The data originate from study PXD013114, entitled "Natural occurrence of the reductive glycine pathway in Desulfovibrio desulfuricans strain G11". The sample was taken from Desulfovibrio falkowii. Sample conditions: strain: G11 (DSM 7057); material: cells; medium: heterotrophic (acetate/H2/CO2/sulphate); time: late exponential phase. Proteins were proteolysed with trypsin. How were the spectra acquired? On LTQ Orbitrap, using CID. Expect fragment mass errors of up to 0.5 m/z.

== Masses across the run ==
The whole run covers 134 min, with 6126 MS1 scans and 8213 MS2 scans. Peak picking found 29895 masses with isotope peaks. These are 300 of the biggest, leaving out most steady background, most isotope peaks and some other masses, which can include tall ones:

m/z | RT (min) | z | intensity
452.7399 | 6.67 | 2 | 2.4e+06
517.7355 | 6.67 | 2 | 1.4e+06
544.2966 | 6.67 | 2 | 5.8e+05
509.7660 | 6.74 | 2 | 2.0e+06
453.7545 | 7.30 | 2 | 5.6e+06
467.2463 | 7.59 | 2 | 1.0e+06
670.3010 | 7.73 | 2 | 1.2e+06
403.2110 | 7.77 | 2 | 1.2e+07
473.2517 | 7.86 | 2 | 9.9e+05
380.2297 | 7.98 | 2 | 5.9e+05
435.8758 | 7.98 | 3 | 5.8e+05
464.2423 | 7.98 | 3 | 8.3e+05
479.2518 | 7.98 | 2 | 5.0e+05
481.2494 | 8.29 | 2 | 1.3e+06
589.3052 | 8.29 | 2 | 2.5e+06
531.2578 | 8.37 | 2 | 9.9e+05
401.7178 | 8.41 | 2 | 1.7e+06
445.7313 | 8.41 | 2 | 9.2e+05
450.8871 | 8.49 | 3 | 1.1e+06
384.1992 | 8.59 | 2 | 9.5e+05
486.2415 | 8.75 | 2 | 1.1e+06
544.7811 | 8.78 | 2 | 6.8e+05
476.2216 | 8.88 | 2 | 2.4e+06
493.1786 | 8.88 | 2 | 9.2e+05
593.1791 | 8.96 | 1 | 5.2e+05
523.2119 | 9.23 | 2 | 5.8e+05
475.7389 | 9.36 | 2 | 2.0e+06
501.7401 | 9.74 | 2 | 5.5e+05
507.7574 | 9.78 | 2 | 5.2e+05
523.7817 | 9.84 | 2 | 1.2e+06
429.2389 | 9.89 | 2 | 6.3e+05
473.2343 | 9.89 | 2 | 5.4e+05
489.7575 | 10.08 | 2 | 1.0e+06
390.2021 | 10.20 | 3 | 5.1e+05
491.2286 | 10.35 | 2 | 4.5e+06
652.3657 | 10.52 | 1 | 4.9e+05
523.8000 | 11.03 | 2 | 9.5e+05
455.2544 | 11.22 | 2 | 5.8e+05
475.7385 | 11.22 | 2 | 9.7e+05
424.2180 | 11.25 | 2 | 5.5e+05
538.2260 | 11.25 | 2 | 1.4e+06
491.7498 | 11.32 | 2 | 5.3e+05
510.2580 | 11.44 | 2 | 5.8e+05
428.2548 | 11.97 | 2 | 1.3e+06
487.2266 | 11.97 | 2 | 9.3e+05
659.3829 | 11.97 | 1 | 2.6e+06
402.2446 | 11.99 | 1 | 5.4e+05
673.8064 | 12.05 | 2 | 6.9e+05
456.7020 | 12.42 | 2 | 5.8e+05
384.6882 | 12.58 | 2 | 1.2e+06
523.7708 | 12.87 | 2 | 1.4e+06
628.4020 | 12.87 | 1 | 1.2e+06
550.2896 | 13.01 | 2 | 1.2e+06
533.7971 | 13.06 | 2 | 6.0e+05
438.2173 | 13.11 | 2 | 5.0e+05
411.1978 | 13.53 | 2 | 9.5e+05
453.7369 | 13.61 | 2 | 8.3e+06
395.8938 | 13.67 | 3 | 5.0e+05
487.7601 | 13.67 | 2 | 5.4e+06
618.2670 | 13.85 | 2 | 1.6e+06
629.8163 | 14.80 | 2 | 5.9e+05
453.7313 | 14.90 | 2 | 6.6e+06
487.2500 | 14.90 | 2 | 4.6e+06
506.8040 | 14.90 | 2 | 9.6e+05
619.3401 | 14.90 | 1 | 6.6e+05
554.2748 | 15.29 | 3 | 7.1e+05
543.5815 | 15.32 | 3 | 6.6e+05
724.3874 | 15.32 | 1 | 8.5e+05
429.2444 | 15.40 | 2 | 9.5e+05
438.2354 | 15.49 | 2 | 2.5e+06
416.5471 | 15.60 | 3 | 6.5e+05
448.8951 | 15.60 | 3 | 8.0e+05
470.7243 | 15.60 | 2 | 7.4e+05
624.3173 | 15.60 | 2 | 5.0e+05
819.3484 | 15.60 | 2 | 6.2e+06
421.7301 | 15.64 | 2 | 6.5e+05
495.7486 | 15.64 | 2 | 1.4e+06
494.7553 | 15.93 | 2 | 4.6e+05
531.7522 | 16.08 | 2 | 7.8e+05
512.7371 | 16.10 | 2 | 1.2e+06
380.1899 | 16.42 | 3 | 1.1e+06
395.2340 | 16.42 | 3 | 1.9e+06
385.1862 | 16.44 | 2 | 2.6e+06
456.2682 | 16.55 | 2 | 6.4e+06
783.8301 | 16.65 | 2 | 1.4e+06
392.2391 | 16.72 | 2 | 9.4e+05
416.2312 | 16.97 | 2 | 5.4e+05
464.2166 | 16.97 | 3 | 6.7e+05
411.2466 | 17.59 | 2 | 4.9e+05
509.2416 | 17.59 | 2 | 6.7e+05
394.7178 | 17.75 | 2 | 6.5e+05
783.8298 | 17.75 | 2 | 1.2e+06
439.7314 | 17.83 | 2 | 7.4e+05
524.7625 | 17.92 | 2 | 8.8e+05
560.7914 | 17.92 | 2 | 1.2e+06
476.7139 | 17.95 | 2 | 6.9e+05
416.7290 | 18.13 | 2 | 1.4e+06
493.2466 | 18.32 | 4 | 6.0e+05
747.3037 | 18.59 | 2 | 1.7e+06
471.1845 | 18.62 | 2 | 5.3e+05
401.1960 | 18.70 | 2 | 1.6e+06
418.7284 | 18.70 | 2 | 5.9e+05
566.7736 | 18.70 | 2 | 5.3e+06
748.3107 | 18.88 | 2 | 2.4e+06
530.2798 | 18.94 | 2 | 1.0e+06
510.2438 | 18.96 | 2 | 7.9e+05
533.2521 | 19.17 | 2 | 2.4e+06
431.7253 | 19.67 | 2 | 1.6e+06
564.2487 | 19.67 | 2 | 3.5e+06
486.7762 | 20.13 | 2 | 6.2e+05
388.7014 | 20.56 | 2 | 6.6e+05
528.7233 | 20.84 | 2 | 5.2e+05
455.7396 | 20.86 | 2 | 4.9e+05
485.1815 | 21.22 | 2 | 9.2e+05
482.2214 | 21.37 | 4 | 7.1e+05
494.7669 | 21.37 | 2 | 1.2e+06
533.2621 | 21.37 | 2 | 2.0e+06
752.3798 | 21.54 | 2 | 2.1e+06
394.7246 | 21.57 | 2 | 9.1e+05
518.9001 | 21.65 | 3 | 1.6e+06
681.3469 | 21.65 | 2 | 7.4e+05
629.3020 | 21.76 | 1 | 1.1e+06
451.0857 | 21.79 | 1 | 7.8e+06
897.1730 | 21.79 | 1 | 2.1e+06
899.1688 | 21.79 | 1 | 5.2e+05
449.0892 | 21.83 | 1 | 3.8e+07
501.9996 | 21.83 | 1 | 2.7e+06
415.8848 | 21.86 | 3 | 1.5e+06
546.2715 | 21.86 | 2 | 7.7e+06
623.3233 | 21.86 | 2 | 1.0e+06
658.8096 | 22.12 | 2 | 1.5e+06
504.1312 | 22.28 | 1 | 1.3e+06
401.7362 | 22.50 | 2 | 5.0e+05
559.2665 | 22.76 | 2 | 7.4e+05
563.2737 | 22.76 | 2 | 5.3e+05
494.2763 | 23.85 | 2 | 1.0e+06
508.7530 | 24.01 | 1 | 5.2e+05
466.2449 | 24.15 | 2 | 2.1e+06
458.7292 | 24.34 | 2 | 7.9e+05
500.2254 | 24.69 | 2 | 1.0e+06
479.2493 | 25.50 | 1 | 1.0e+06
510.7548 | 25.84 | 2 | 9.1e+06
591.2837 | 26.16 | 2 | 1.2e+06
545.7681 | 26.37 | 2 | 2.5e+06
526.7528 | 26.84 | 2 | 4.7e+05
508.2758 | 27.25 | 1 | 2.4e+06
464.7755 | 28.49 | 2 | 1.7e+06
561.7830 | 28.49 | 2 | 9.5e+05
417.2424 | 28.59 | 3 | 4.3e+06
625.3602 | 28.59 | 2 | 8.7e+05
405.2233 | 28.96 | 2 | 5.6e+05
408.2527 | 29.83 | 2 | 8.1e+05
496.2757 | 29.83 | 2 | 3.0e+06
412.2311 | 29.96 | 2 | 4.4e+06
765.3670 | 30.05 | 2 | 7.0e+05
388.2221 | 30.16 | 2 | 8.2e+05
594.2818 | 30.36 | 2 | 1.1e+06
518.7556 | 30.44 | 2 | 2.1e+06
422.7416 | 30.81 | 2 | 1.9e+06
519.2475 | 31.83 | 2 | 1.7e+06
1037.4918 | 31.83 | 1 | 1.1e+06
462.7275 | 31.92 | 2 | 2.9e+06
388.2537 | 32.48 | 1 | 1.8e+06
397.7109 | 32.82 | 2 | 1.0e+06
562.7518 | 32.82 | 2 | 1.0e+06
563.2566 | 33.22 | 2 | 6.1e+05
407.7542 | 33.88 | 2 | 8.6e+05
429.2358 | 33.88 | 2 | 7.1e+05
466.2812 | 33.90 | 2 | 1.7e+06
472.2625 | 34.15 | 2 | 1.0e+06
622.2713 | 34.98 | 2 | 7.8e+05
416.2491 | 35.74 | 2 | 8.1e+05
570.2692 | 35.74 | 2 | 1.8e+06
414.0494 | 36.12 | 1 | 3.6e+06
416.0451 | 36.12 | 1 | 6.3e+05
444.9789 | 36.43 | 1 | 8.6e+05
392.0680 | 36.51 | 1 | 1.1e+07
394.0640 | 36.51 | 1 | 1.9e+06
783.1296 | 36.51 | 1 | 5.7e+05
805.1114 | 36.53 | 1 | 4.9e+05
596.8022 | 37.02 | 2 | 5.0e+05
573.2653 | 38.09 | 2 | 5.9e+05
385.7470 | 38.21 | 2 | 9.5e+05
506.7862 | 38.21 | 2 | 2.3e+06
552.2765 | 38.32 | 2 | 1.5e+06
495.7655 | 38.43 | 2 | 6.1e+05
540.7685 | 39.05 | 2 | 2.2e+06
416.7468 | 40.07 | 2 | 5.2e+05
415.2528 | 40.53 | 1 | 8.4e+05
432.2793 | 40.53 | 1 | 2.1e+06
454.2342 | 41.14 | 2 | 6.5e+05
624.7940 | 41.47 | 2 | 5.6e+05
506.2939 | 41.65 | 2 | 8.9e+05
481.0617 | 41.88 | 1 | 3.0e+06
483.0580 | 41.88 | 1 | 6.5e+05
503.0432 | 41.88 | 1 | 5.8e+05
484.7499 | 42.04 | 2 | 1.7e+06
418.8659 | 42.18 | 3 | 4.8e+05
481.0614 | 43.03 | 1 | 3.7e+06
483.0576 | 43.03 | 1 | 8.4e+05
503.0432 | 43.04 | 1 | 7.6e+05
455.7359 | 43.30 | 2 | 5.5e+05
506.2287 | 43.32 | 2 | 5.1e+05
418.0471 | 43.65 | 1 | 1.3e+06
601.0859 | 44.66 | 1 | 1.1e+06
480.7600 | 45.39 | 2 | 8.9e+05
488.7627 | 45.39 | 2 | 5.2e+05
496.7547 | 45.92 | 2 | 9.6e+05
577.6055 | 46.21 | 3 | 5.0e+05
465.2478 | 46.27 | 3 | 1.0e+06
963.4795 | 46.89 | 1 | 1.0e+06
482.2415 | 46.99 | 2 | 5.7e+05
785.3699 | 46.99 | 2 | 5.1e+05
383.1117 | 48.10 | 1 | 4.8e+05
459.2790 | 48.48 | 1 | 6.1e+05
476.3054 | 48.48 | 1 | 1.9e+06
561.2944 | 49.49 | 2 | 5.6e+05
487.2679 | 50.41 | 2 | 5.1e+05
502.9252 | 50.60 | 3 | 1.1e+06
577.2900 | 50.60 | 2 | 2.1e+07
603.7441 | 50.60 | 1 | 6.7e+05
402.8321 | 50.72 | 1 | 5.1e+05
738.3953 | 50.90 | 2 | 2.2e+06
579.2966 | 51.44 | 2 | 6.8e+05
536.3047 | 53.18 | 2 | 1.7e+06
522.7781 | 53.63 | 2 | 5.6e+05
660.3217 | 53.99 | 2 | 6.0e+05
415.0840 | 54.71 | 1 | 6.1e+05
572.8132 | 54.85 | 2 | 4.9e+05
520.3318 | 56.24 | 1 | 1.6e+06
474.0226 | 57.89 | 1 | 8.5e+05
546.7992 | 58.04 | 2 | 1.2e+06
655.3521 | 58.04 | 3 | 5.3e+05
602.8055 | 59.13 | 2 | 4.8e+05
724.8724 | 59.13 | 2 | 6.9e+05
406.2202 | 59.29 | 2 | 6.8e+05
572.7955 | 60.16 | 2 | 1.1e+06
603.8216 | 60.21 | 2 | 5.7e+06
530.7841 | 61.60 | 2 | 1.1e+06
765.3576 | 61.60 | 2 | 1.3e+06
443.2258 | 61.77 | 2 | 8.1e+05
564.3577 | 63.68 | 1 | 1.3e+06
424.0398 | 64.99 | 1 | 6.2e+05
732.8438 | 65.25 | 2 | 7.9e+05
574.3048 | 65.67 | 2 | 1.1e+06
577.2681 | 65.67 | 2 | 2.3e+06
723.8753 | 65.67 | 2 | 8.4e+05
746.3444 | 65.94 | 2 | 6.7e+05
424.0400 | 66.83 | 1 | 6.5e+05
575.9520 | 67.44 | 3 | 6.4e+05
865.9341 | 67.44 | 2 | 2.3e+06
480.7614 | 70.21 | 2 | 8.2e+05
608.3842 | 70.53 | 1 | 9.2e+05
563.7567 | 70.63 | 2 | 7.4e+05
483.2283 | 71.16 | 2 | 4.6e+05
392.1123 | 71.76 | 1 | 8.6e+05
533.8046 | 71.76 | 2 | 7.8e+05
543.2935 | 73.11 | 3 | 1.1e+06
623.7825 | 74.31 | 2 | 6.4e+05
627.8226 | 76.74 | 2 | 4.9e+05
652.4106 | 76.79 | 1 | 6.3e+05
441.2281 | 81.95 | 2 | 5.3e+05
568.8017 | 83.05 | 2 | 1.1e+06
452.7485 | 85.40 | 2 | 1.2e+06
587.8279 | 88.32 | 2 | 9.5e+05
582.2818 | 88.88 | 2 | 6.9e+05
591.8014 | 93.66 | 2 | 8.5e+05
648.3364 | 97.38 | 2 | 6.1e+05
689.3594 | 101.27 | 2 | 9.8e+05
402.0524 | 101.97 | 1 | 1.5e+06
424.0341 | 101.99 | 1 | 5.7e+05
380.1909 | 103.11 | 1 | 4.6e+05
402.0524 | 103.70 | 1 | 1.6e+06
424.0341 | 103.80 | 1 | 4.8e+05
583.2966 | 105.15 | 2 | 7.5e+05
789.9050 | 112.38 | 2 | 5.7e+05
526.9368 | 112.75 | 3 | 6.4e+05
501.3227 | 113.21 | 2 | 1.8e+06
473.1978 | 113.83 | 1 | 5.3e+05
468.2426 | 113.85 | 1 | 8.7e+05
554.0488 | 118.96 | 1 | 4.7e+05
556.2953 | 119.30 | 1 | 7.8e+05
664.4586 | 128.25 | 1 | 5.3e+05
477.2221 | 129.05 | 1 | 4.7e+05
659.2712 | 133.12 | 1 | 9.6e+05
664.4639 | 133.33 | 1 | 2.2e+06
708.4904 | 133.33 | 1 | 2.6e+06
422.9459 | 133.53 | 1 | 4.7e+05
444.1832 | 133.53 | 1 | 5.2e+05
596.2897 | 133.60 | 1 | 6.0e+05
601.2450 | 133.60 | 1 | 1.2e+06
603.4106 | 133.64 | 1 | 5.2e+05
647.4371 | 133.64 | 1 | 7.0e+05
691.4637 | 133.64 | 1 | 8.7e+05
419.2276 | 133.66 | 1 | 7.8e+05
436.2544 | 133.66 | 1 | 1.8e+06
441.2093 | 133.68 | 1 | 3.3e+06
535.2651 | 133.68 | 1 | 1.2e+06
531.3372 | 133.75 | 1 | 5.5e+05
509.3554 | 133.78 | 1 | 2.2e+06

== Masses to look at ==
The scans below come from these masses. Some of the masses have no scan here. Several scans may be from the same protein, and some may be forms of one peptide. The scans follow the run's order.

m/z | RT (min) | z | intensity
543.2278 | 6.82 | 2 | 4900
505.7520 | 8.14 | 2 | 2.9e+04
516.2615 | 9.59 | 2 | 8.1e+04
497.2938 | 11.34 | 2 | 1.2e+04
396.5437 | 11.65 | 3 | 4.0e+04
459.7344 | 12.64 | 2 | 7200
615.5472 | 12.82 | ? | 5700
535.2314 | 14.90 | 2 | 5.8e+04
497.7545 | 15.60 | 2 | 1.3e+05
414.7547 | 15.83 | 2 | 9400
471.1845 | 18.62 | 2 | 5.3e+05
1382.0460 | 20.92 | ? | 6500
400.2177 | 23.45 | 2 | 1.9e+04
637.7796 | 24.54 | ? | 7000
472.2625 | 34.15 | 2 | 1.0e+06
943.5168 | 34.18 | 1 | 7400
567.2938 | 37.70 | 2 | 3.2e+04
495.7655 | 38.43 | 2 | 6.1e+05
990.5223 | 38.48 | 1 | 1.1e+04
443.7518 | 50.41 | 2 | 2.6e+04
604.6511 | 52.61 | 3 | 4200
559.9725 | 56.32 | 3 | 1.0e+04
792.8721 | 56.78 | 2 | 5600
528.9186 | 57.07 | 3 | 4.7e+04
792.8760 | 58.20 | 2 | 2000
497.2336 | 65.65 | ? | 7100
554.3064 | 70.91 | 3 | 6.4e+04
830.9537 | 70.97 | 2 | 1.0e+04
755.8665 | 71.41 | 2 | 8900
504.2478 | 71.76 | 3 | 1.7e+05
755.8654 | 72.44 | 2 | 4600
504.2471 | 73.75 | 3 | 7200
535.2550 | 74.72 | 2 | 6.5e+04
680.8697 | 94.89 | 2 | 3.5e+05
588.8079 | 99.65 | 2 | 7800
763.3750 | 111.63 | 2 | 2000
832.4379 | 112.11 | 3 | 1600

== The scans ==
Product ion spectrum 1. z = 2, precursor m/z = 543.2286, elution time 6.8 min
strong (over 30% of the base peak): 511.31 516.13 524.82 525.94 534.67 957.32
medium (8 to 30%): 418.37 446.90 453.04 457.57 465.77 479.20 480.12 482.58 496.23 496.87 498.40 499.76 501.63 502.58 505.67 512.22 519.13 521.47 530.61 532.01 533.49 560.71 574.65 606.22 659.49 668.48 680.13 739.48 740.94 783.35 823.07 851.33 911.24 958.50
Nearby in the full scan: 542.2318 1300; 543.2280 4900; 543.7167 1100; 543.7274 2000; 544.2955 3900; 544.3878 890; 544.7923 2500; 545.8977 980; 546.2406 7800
Peak assignments: 668.48 [y6] | 783.35 [y7 +D] | 957.32 [y8 +C(+71.04)] | 479.20 [y8++] | 418.37 [b3 +KC(+71.04)D] | 606.22 [b5 +GM] | 911.24 [b8 +ASM(+15.99)] | 958.50 [y8 isotope]
Best hit: KC(+71.04)DGMASM(+15.99)R
Probability correct: 95%
Also possible: none in contention

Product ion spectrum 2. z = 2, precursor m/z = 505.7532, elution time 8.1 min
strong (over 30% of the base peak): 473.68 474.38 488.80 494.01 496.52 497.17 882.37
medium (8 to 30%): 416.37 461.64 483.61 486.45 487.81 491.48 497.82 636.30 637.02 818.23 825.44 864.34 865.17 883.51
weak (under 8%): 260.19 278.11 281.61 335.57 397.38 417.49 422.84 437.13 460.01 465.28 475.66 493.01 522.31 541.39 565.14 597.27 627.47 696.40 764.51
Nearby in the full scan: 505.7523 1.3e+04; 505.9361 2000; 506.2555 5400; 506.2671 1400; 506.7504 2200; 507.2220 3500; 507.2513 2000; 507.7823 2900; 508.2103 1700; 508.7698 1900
Peak assignments: 278.11 [y2 +MK] | 597.27 [y5 +M(+15.99)AT] | 696.40 [y6 +V] | 825.44 [y7 +E] | 882.37 [y8 +G] | 864.34 [b8] | 260.19 [y2-H2O] | 496.52 [parent-H2O++] | 883.51 [y8 isotope]
Best hit: KGEVM(+15.99)ATMK
Probability correct: 95%
Also possible: none in contention

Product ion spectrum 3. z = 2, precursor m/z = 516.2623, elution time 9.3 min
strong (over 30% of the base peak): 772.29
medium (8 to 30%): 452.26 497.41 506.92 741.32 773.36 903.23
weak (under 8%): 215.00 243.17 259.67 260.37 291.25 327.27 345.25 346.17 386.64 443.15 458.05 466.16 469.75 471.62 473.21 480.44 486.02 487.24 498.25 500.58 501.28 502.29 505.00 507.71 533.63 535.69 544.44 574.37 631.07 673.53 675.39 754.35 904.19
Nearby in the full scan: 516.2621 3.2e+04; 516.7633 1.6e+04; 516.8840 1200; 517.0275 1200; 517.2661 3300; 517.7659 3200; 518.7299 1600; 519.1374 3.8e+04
Peak assignments: 291.25 [y3 +SGK] | 574.37 [y6 +PAD] | 772.29 [y8 +PT] | 386.64 [y8++] | 903.23 [y9 +M] | 452.26 [y9++] | 741.32 [b7] | 754.35 [y8-H2O] | 243.17 [b2-NH3] | 506.92 [parent-H2O++] | 773.36 [y8 isotope] | 904.19 [y9 isotope]
Best hit: KMPTPADSGK
Probability correct: 99%
Also possible: none in contention

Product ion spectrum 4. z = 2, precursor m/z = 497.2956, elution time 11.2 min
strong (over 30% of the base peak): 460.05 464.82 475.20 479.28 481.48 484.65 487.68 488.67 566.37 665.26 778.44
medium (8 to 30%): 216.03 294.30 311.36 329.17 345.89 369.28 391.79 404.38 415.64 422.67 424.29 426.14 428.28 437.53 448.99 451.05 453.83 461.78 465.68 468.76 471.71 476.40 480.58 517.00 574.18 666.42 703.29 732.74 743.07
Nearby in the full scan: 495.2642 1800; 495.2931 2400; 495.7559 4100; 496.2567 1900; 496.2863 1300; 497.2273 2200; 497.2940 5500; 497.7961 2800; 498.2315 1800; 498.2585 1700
Peak assignments: 566.37 [y6] | 665.26 [y7 +V] | 778.44 [y8 +L] | 453.83 [y9++ +K] | 216.03 [b2 +SK] | 329.17 [b3 +L] | 428.28 [b4 +V] | 666.42 [y7 isotope]
Best hit: SKLVAPHGGK
Probability correct: 80%
Also possible: anything else (prob. 20%)

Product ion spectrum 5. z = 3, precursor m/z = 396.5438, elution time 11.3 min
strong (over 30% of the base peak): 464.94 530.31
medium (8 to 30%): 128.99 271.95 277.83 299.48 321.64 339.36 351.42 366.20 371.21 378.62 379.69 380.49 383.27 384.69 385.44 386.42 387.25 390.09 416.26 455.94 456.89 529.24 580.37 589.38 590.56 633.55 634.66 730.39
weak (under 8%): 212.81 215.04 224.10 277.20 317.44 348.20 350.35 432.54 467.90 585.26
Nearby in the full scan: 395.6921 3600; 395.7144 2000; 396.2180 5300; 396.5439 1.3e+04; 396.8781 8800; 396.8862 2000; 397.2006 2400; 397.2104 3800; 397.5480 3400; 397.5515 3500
Against scan 3, this peptide measures about 156.10 Da heavier. Shifted by that mass, divided by the ion's charge: that scan's y6 to 730.39 (y7 here), y8++ to 464.94 (y9++ here), y9++ to 530.31 (y10++ here).
Peak assignments: 224.10 [y4++] | 317.44 [y6++ +AD] | 730.39 [y7 +P] | 416.26 [y8++ +T] | 464.94 [y9++ +P] | 530.31 [y10++ +M] | 371.21 [b7++]
Best hit: KMPTPADSGKR
Probability correct: 99%
Also possible: none in contention

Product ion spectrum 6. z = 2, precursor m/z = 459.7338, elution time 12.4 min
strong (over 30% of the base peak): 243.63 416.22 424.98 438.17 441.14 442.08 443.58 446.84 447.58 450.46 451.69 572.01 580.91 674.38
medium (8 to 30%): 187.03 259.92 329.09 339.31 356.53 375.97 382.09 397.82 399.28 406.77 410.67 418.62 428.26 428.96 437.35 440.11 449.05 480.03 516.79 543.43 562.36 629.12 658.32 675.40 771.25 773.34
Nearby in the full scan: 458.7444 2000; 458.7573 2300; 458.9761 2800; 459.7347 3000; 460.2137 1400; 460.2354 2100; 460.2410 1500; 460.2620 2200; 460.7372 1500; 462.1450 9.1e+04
Peak assignments: 562.36 [y6] | 543.43 [b6] | 658.32 [y7-NH3] | 339.31 [b4-H2O] | 329.09 [a4 or y7-H2O++] | 450.46 [parent-H2O++]
Best hit: DGALVSSGGR
Probability correct: 90%
Also possible: none in contention

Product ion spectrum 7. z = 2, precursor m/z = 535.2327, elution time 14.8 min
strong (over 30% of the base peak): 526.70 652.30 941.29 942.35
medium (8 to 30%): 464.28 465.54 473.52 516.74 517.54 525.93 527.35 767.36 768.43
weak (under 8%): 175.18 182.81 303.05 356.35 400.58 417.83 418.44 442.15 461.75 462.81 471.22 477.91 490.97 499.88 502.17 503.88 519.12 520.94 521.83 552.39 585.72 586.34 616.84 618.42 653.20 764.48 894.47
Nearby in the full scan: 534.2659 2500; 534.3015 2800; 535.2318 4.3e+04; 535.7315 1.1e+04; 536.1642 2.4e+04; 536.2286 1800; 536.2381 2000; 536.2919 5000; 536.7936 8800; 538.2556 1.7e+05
Relative to scan 1, the neutral mass is about 15.99 Da lighter. Moved by the same mass, divided by the ion's charge: that scan's y6 to 652.30, y7 to 767.36, y8 to 941.29, y8++ to 471.22.
Peak assignments: 175.18 [y1 +R] | 464.28 [y4 +ASM] | 652.30 [y6 +GM] | 767.36 [y7 +D] | 941.29 [y8 +C(+71.04)] | 471.22 [y8++] | 303.05 [b2 +KC(+71.04)] | 764.48 [b7] | 526.70 [parent-H2O++] | 653.20 [y6 isotope] | 768.43 [y7 isotope] | 942.35 [y8 isotope]
Best hit: KC(+71.04)DGMASMR
Probability correct: 99%
Also possible: none in contention

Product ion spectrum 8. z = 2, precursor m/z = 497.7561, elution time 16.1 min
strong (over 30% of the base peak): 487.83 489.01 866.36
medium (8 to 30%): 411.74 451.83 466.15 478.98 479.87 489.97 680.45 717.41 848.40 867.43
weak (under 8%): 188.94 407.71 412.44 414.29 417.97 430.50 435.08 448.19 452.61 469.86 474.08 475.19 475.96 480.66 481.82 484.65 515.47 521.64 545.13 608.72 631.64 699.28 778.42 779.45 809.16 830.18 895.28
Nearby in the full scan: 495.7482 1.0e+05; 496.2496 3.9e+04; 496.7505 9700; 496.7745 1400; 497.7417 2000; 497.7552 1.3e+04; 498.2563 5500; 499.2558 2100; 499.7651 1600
Compared with scan 2, this peptide measures about 15.99 Da lighter. Moved by the same mass: that scan's b8 to 848.40, y6 to 680.45, y8 to 866.36.
Peak assignments: 680.45 [y6] | 866.36 [y8 +GE] | 414.29 [b4] | 545.13 [b5 +M] | 717.41 [b7 +AT] | 848.40 [b8 +M] | 699.28 [b7-H2O] | 489.01 [parent-H2O++] | 867.43 [y8 isotope]
Best hit: KGEVMATMK
Probability correct: 99%
Also possible: none in contention

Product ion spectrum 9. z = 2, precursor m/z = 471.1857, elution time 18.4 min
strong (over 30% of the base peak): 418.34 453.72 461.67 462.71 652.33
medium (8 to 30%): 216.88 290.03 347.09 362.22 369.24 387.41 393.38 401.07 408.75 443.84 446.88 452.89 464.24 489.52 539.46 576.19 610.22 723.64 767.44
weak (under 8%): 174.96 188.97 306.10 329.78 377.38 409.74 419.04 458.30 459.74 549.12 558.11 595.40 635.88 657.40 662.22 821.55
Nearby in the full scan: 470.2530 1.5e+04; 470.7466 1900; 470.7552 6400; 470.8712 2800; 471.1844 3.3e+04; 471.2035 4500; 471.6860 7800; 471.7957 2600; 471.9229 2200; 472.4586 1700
Against scan 7, the neutral mass is about 128.09 Da lighter. Recurring here: scan 7's y1, y4, y6 and y7.
Peak assignments: 174.96 [y1 +R] | 306.10 [y2 +M] | 393.38 [y3 +S] | 464.24 [y4 +A] | 595.40 [y5 +M] | 652.33 [y6 +G] | 767.44 [y7 +D] | 290.03 [b2 +C(+71.04)D] | 347.09 [b3 +G] | 549.12 [b5 +MA]
Best hit: C(+71.04)DGMASMR
Probability correct: 99%
Also possible: none in contention

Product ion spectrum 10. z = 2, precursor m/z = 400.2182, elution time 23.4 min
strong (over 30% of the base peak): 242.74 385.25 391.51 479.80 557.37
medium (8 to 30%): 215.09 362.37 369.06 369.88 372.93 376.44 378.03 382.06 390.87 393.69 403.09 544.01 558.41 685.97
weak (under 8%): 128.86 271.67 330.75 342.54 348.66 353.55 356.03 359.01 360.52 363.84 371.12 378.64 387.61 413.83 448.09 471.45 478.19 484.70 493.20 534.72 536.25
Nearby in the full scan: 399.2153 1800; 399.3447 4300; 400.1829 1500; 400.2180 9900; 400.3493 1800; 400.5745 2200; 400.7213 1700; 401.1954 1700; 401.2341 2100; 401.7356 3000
Peak assignments: -
Best hit: unassigned

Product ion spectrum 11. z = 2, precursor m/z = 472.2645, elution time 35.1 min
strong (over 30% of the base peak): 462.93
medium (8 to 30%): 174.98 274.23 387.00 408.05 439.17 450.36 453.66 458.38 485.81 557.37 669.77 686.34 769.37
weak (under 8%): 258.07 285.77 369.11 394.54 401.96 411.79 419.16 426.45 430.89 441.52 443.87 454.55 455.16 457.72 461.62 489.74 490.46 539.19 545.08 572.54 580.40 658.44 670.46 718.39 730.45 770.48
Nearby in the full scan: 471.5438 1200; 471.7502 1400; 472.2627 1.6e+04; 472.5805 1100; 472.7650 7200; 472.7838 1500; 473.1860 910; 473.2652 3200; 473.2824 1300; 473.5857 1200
Peak assignments: 174.98 [y1 +R] | 274.23 [y2 +V] | 458.38 [y4 +AL] | 557.37 [y5 +V] | 686.34 [y6 +E] | 258.07 [b3 +AGE] | 670.46 [b7] | 769.37 [b8 +V] | 539.19 [b6-H2O] | 387.00 [b4 or y3] | 462.93 [parent-H2O++] | 770.48 [b8 isotope]
Best hit: AGEEVALVR
Probability correct: 99%
Also possible: none in contention

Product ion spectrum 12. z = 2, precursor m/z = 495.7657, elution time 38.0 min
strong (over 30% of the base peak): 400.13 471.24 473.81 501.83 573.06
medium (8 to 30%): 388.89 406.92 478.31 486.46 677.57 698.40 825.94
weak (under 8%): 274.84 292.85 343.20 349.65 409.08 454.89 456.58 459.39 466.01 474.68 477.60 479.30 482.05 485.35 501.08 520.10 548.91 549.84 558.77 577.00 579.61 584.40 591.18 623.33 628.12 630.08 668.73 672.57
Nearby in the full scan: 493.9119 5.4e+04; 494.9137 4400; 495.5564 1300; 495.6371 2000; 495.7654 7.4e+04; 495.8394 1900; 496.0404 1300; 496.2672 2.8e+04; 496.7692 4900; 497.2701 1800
Peak assignments: 343.20 [y3 +PVK] | 400.13 [y4 +G] | 471.24 [y5 +A] | 584.40 [y6 +I] | 698.40 [y7 +N] | 349.65 [y7++] | 406.92 [b3 +EYN] | 520.10 [b4 +I] | 591.18 [b5 +A] | 486.46 [parent-H2O++]
Best hit: EYNIAGPVK
Probability correct: 99%
Also possible: none in contention

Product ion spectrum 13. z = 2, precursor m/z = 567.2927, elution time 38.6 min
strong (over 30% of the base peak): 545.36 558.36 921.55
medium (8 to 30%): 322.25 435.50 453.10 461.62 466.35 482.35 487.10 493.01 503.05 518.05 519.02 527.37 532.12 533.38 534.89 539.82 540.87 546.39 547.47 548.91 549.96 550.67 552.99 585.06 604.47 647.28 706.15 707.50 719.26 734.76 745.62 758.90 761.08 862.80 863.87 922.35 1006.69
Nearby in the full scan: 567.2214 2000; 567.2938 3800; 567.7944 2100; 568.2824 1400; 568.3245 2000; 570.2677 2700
Peak assignments: 706.15 [y6] | 921.55 [y8 +SQ] | 518.05 [y9++ +L] | 558.36 [parent-H2O++]
Best hit: VLSQGEFPEK
Probability correct: 30%
Also possible: anything else (prob. 70%)

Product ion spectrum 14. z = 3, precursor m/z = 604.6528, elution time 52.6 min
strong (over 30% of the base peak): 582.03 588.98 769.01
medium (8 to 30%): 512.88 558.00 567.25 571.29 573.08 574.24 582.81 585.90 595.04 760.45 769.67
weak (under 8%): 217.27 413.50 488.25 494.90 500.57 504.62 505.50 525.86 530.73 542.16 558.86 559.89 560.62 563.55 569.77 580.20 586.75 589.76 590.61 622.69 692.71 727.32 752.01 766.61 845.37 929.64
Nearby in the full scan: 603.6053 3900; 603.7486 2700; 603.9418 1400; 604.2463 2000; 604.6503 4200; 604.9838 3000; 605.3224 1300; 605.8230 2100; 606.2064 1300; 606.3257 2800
Peak assignments: 494.90 [y9++] | 769.01 [y14++] | 571.29 [y15+++ +C(+71.04)] | 567.25 [b5] | 488.25 [y5-NH3] | 588.98 [b10-H2O++]
Best hit: TC(+71.04)PHGKEDRVILSGTK
Probability correct: 80%
Also possible: anything else (prob. 20%)

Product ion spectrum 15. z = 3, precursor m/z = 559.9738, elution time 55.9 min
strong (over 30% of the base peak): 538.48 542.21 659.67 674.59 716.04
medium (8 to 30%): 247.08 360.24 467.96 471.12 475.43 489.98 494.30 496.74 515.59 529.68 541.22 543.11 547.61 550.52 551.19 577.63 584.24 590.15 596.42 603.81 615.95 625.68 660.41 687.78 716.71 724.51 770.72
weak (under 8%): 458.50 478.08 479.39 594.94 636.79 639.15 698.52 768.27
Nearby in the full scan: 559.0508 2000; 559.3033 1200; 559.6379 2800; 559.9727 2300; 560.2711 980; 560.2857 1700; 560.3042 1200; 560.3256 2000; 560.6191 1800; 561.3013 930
Peak assignments: 471.12 [y5] | 584.24 [y6 +I] | 698.52 [y7 +N] | 659.67 [y12++] | 716.04 [y13++ +L] | 247.08 [b2 +M(+15.99)V] | 360.24 [b3 +L] | 547.61 [b9++] | 603.81 [b10++ +I] | 639.15 [b11++ +A] | 716.71 [b13++ +GP] | 541.22 [b5-H2O] | 542.21 [b5-NH3] | 594.94 [b10-H2O++]
Best hit: M(+15.99)VLAQKEYNIAGPVK via the M+1 peak
Probability correct: 99%
Also possible: none in contention

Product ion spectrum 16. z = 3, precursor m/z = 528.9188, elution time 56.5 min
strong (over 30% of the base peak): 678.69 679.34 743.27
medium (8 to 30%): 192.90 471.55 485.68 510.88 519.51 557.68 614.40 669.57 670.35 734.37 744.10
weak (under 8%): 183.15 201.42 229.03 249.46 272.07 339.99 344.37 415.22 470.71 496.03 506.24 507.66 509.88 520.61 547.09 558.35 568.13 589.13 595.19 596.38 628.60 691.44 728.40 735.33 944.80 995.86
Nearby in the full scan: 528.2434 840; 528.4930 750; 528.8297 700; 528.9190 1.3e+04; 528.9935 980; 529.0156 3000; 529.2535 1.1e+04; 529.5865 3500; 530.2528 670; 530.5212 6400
Peak assignments: 691.44 [y6] | 557.68 [y9++ +YEM] | 614.40 [y10++ +I] | 678.69 [y11++ +E] | 743.27 [y12++ +E] | 229.03 [b2 +VE] | 734.37 [y12-H2O++]
Best hit: VEEIYEMTEADKK
Probability correct: 99%
Also possible: none in contention

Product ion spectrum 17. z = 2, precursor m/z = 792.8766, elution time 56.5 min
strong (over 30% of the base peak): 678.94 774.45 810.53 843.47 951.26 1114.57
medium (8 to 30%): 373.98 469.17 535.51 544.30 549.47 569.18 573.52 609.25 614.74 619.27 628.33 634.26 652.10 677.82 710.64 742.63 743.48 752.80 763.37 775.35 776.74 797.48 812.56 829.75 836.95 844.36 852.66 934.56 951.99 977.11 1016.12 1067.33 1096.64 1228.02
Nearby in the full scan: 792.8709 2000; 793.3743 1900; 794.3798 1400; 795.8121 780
Peak assignments: 951.26 [y8] | 1114.57 [y9 +Y] | 678.94 [y11++ +EI] | 634.26 [b5] | 763.37 [b6 +E]
Best hit: VEEIYEMTEADKK
Probability correct: 99%
Also possible: none in contention

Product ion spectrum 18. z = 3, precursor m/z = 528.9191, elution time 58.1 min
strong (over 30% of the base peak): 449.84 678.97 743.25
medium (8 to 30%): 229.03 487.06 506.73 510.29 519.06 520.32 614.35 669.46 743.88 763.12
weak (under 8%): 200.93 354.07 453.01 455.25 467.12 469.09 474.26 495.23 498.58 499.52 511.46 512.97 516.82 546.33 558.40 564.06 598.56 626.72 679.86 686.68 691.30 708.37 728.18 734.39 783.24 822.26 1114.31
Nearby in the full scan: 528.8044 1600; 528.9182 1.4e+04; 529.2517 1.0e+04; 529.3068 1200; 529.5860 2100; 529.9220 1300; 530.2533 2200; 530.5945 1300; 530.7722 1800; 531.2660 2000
The same precursor as scan 16, but 2 min later. The peaks in common include scan 16's b2, y6, y10++, y11++ and y12++.
Peak assignments: 691.30 [y6] | 822.26 [y7 +M] | 1114.31 [y9 +YE] | 614.35 [y10++ +I] | 678.97 [y11++ +E] | 743.25 [y12++ +E] | 229.03 [b2 +VE] | 763.12 [b6] | 467.12 [y8-H2O++] | 734.39 [y12-H2O++] | 200.93 [a2]
Best hit: VEEIYEMTEADKK
Probability correct: 99%
Also possible: none in contention

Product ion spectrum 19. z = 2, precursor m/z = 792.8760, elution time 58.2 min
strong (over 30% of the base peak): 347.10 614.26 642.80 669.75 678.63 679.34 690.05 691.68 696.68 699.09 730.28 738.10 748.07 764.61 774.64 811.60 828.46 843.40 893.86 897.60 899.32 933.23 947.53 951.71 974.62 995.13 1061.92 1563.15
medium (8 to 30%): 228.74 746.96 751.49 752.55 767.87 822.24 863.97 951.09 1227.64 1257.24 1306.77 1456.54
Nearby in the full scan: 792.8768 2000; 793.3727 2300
Peak assignments: 822.24 [y7] | 951.71 [y8 +E] | 1227.64 [y10 +IY] | 614.26 [y10++]
Best hit: VEEIYEMTEADKK
Probability correct: 99%
Also possible: none in contention

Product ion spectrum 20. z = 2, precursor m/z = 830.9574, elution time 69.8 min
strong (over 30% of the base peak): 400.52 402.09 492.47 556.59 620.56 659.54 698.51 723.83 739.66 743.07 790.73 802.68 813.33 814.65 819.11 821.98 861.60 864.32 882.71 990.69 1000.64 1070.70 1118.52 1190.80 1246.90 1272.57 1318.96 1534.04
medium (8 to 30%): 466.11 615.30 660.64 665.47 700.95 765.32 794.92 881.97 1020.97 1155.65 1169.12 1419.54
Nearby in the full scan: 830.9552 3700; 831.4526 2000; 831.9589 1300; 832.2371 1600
Compared with scan 12, this peptide measures about 670.38 Da heavier. The peaks in common include scan 12's y4 and y7. Moved by the same mass: that scan's b4 to 1190.80 (b10 here).
Peak assignments: 400.52 [y4] | 698.51 [y7 +NIA] | 861.60 [y8 +Y] | 990.69 [y9 +E] | 1118.52 [y10 +K] | 1246.90 [y11 +Q] | 659.54 [y12++ +A] | 1190.80 [b10] | 1318.96 [b12 +AG] | 615.30 [y11-H2O++] | 821.98 [parent-H2O++]
Best hit: MVLAQKEYNIAGPVK
Probability correct: 99%
Also possible: none in contention

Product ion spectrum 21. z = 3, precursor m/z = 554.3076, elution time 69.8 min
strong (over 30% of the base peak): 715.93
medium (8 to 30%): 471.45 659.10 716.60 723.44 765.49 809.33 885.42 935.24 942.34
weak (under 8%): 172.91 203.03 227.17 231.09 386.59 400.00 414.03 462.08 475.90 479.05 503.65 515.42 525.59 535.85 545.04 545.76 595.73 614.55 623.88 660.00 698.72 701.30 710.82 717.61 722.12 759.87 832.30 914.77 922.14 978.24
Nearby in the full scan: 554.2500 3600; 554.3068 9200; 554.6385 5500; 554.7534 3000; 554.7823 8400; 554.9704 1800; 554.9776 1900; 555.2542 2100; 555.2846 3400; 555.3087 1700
Peak assignments: 471.45 [y5] | 623.88 [y11++] | 715.93 [y13++ +LA] | 765.49 [y14++ +V] | 231.09 [b2 +MV] | 595.73 [b10++] | 203.03 [a2]
Best hit: MVLAQKEYNIAGPVK
Probability correct: 99%
Also possible: none in contention

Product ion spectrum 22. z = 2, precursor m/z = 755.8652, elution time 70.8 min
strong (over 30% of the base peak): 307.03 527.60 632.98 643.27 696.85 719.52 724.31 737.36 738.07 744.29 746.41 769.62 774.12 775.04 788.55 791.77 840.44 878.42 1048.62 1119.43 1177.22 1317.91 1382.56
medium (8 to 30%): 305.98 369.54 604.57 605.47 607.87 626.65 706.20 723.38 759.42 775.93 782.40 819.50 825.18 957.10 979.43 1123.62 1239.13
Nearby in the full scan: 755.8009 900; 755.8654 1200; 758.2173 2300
Peak assignments: 878.42 [y8] | 1048.62 [y10 +VA] | 1177.22 [y11 +E] | 632.98 [b5] | 604.57 [b10++] | 305.98 [a2] | 746.41 [parent-H2O++]
Best hit: FWEVAPEDHPGVK
Probability correct: 90%
Also possible: none in contention

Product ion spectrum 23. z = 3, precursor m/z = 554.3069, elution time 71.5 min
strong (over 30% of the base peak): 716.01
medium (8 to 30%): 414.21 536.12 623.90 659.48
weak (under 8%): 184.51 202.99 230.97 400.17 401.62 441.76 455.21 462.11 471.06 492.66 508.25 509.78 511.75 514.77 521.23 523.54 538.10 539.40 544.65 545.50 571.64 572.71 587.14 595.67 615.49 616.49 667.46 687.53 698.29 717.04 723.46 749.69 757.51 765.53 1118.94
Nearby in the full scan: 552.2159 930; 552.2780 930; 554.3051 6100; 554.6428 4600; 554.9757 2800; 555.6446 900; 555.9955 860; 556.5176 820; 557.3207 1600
Same neutral mass as scan 20, at another charge, but 2 min later. Recurring here: that scan's y4, y7 and y12++.
Peak assignments: 400.17 [y4] | 471.06 [y5 +A] | 698.29 [y7 +NI] | 623.90 [y11++] | 659.48 [y12++ +A] | 716.01 [y13++ +L] | 765.53 [y14++ +V] | 230.97 [b2 +MV] | 539.40 [b9++] | 595.67 [b10++ +I] | 202.99 [a2]
Best hit: MVLAQKEYNIAGPVK
Probability correct: 99%
Also possible: none in contention

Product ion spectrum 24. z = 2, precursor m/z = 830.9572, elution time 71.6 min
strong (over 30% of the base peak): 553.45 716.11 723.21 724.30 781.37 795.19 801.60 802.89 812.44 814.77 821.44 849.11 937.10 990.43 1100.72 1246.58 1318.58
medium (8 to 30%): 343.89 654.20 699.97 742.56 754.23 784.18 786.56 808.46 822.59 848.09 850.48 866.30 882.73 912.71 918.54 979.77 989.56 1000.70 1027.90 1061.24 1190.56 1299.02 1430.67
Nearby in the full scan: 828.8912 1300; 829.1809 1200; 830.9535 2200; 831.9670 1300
The same precursor as scan 20, but 2 min later. Shared peaks include scan 20's b10, b12, y9 and y11.
Peak assignments: 990.43 [y9] | 1246.58 [y11 +QK] | 1430.67 [y13 +LA] | 716.11 [y13++] | 343.89 [b3 +MVL] | 1190.56 [b10] | 1318.58 [b12 +AG] | 654.20 [b6-NH3]
Best hit: MVLAQKEYNIAGPVK
Probability correct: 90%
Also possible: none in contention

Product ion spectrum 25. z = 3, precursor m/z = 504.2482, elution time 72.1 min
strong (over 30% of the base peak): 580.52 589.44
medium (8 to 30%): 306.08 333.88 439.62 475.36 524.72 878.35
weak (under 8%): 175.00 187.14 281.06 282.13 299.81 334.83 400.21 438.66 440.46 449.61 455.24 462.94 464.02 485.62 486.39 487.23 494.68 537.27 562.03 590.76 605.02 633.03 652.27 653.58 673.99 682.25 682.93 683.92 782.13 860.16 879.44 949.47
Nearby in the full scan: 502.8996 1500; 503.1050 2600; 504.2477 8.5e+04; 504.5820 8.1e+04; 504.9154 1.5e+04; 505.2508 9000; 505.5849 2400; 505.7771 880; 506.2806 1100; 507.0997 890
Peak assignments: 537.27 [y5] | 652.27 [y6 +D] | 878.35 [y8 +PE] | 439.62 [y8++] | 949.47 [y9 +A] | 475.36 [y9++] | 524.72 [y10++ +V] | 589.44 [y11++ +E] | 682.25 [y12++ +W] | 455.24 [y12+++] | 333.88 [b2 +FW] | 462.94 [b3 +E] | 562.03 [b4 +V] | 580.52 [y11-H2O++] | 306.08 [a2] | 464.02 [b3 isotope] | 879.44 [y8 isotope]
Best hit: FWEVAPEDHPGVK
Probability correct: 99%
Also possible: none in contention

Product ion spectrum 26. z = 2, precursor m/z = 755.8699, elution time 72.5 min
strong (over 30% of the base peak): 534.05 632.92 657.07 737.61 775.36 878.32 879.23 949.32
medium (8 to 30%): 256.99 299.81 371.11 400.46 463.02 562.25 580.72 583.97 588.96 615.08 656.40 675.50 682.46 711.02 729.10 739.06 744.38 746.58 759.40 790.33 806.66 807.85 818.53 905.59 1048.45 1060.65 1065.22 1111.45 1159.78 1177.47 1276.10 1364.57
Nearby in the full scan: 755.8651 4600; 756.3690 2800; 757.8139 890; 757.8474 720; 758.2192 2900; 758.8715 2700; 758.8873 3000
Same neutral mass as scan 25, in a different charge state and at about the same time. The peaks in common include scan 25's b3, b4, y8, y9 and y12++.
Peak assignments: 878.32 [y8] | 949.32 [y9 +A] | 1048.45 [y10 +V] | 1177.47 [y11 +E] | 682.46 [y12++ +W] | 463.02 [b3 +FWE] | 562.25 [b4 +V] | 1111.45 [b9] | 1364.57 [b12 +PGV] | 615.08 [b5-H2O] | 746.58 [parent-H2O++] | 879.23 [y8 isotope]
Best hit: FWEVAPEDHPGVK
Probability correct: 99%
Also possible: none in contention

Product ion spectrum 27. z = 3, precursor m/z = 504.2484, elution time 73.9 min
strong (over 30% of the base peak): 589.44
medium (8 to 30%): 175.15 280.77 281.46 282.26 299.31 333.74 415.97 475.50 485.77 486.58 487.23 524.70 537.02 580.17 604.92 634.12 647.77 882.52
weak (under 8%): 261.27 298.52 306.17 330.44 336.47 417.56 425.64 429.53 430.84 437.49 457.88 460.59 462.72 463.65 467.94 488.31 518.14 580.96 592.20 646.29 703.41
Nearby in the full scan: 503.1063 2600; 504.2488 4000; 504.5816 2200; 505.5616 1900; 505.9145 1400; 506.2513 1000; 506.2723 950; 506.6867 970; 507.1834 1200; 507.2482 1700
The same precursor as scan 25, but 2 min later. The peaks in common include that scan's y9++, y10++ and y11++.
Peak assignments: 261.27 [y7+++] | 475.50 [y9++ +AP] | 524.70 [y10++ +V] | 589.44 [y11++ +E] | 604.92 [b10++] | 306.17 [a2]
Best hit: FWEVAPEDHPGVK
Probability correct: 90%
Also possible: none in contention

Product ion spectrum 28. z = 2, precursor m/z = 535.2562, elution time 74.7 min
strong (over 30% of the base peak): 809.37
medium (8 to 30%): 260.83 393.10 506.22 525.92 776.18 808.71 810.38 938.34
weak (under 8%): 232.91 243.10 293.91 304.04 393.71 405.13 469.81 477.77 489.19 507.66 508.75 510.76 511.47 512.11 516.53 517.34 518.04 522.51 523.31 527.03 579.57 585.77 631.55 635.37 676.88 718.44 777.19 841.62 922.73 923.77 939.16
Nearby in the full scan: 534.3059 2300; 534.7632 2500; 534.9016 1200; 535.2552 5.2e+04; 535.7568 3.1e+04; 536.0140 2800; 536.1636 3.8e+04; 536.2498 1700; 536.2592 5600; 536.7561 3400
Peak assignments: 293.91 [y2 +FK] | 393.10 [y3 +V] | 506.22 [y4 +L] | 635.37 [y5 +E] | 809.37 [y6 +C(+71.04)] | 405.13 [y6++] | 938.34 [y7 +E] | 469.81 [y7++] | 260.83 [b2 +ME] | 776.18 [b6] | 489.19 [y4-NH3] | 243.10 [b2-H2O] | 232.91 [a2] | 525.92 [parent-H2O++] | 777.19 [b6 isotope] | 810.38 [y6 isotope] | 939.16 [y7 isotope]
Best hit: MEC(+71.04)ELVFK
Probability correct: 99%
Also possible: none in contention

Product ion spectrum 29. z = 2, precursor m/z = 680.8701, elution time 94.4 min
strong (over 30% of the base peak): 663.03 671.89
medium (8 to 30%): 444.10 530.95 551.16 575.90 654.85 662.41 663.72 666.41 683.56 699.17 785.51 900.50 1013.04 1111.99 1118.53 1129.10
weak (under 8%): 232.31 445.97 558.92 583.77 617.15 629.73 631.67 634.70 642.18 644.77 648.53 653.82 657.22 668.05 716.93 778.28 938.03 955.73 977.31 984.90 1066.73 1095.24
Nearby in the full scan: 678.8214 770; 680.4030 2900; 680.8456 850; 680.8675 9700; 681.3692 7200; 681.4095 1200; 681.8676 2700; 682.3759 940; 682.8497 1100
Peak assignments: 232.31 [y2 +GR] | 444.10 [y4 +LV] | 785.51 [y7 +NNL] | 955.73 [y9 +GI] | 1118.53 [y10 +Y] | 617.15 [y11++ +N] | 900.50 [b8-NH3] | 662.41 [a6] | 671.89 [parent-H2O++]
Best hit: QNYGINNLLVGR
Probability correct: 99%
Also possible: none in contention

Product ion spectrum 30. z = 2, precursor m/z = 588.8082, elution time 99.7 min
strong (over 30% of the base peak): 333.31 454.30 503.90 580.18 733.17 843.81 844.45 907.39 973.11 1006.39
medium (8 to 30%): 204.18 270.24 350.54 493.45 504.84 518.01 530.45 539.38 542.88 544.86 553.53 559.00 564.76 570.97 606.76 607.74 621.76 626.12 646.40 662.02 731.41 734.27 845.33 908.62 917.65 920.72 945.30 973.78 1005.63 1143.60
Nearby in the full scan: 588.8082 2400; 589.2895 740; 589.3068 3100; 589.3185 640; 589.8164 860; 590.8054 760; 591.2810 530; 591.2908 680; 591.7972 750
Peak assignments: 204.18 [y2 +GK] | 333.31 [y3 +E] | 733.17 [y6 +C(+71.04)LL] | 907.39 [y7 +C(+71.04)] | 454.30 [y7++] | 1006.39 [y8 +V] | 503.90 [y8++] | 270.24 [b3 +GLV] | 731.41 [b6 +C(+71.04)C(+71.04)L] | 844.45 [b7 +L] | 734.27 [y6 isotope] | 845.33 [b7 isotope]
Best hit: GLVC(+71.04)C(+71.04)LLEGK
Probability correct: 99%
Also possible: none in contention

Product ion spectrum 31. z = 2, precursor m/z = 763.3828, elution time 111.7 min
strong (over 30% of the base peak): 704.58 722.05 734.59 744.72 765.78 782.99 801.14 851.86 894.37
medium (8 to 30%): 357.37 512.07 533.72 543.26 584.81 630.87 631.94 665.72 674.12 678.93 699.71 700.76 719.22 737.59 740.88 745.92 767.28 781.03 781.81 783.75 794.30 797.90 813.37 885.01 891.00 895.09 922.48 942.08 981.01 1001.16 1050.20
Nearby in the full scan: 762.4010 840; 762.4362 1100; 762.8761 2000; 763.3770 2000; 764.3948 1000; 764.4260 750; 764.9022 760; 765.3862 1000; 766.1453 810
Peak assignments: 794.30 [y6] | 922.48 [y8 +AG] | 1050.20 [y9 +Q] | 631.94 [y11++ +VI] | 674.12 [b6] | 894.37 [b8 +GY]
Best hit: DFVIQAGYPLDMR via the M+1 peak
Probability correct: 99%
Also possible: none in contention

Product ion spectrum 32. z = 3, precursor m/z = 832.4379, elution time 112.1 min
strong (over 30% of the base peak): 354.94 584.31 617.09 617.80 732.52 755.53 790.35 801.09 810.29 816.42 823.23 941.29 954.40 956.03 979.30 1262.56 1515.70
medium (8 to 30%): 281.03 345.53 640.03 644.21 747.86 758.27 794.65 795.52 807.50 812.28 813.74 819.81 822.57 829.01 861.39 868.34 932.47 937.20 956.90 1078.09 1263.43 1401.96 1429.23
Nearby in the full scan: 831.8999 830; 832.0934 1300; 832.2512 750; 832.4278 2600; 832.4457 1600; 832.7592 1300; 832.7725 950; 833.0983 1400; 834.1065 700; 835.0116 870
Peak assignments: 584.31 [y5] | 816.42 [y7 +MT] | 979.30 [y8 +Y] | 617.09 [y11++ +PGV] | 941.29 [y16++] | 732.52 [y19+++ +QGE] | 1262.56 [b11] | 1515.70 [b14 +PGV] | 758.27 [b14++] | 956.03 [b17++ +YMT] | 932.47 [y16-NH3++ or y16-H2O++] | 1263.43 [b11 isotope]
Best hit: VLSQGEFPEKFPGVYMTPAQLR via the M+1 peak
Probability correct: 85%
Also possible: anything else (prob. 15%)

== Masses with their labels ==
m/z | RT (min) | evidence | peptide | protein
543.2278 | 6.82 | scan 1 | KC(+71.04)DGMASM(+15.99)R | sat
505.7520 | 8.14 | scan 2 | KGEVM(+15.99)ATMK | sat
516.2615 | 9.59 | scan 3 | KMPTPADSGK | sat
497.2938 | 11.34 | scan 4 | SKLVAPHGGK (uncertain) | sat, if the peptide is right
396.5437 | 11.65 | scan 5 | KMPTPADSGKR | sat
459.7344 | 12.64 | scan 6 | DGALVSSGGR | purD
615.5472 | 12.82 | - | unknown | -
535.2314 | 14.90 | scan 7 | KC(+71.04)DGMASMR | sat
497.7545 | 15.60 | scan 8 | KGEVMATMK | sat
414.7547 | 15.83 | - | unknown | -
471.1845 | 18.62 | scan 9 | C(+71.04)DGMASMR | sat
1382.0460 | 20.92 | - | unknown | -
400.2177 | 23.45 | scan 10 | unknown | -
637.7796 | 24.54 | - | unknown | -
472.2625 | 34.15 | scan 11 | AGEEVALVR | sat
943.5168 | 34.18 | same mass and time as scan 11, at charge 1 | AGEEVALVR | sat
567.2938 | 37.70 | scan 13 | VLSQGEFPEK (only a guess) | sat, if the peptide is right
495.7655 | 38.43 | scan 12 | EYNIAGPVK | sat
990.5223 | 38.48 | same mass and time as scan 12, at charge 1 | EYNIAGPVK | sat
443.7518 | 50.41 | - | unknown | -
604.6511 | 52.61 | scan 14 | TC(+71.04)PHGKEDRVILSGTK (uncertain) | sat, if the peptide is right
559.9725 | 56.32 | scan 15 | M(+15.99)VLAQKEYNIAGPVK via the M+1 peak | sat
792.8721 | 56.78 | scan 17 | VEEIYEMTEADKK | sat
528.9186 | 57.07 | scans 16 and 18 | VEEIYEMTEADKK | sat
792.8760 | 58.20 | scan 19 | VEEIYEMTEADKK | sat
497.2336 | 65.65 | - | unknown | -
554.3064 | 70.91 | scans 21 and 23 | MVLAQKEYNIAGPVK | sat
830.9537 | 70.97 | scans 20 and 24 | MVLAQKEYNIAGPVK | sat
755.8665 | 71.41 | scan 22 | FWEVAPEDHPGVK | sat
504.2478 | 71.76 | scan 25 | FWEVAPEDHPGVK | sat
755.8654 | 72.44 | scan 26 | FWEVAPEDHPGVK | sat
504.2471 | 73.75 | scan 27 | FWEVAPEDHPGVK | sat
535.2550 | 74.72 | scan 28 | MEC(+71.04)ELVFK | sat
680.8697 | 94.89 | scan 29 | QNYGINNLLVGR | sat
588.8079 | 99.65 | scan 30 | GLVC(+71.04)C(+71.04)LLEGK | sat
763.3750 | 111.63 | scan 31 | DFVIQAGYPLDMR via the M+1 peak | sat
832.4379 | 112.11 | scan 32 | VLSQGEFPEKFPGVYMTPAQLR via the M+1 peak | sat

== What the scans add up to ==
- Scans 1, 2, 3, 5, 7, 8, 9, 11, 12, 15, 16, 17, 18, 19, 20, 21, 22, 23, 24, 25, 26, 27, 28, 29, 30, 31 and 32: 15 peptides of Sulfate adenylyltransferase (sat, A0ABQ0EAQ0). These scans cover residues 12-21, 99-137, 146-195, 267-279, 294-305, 325-335 and 351-359 of its 423 residues. Scans 4, 13 and 14 may belong here too.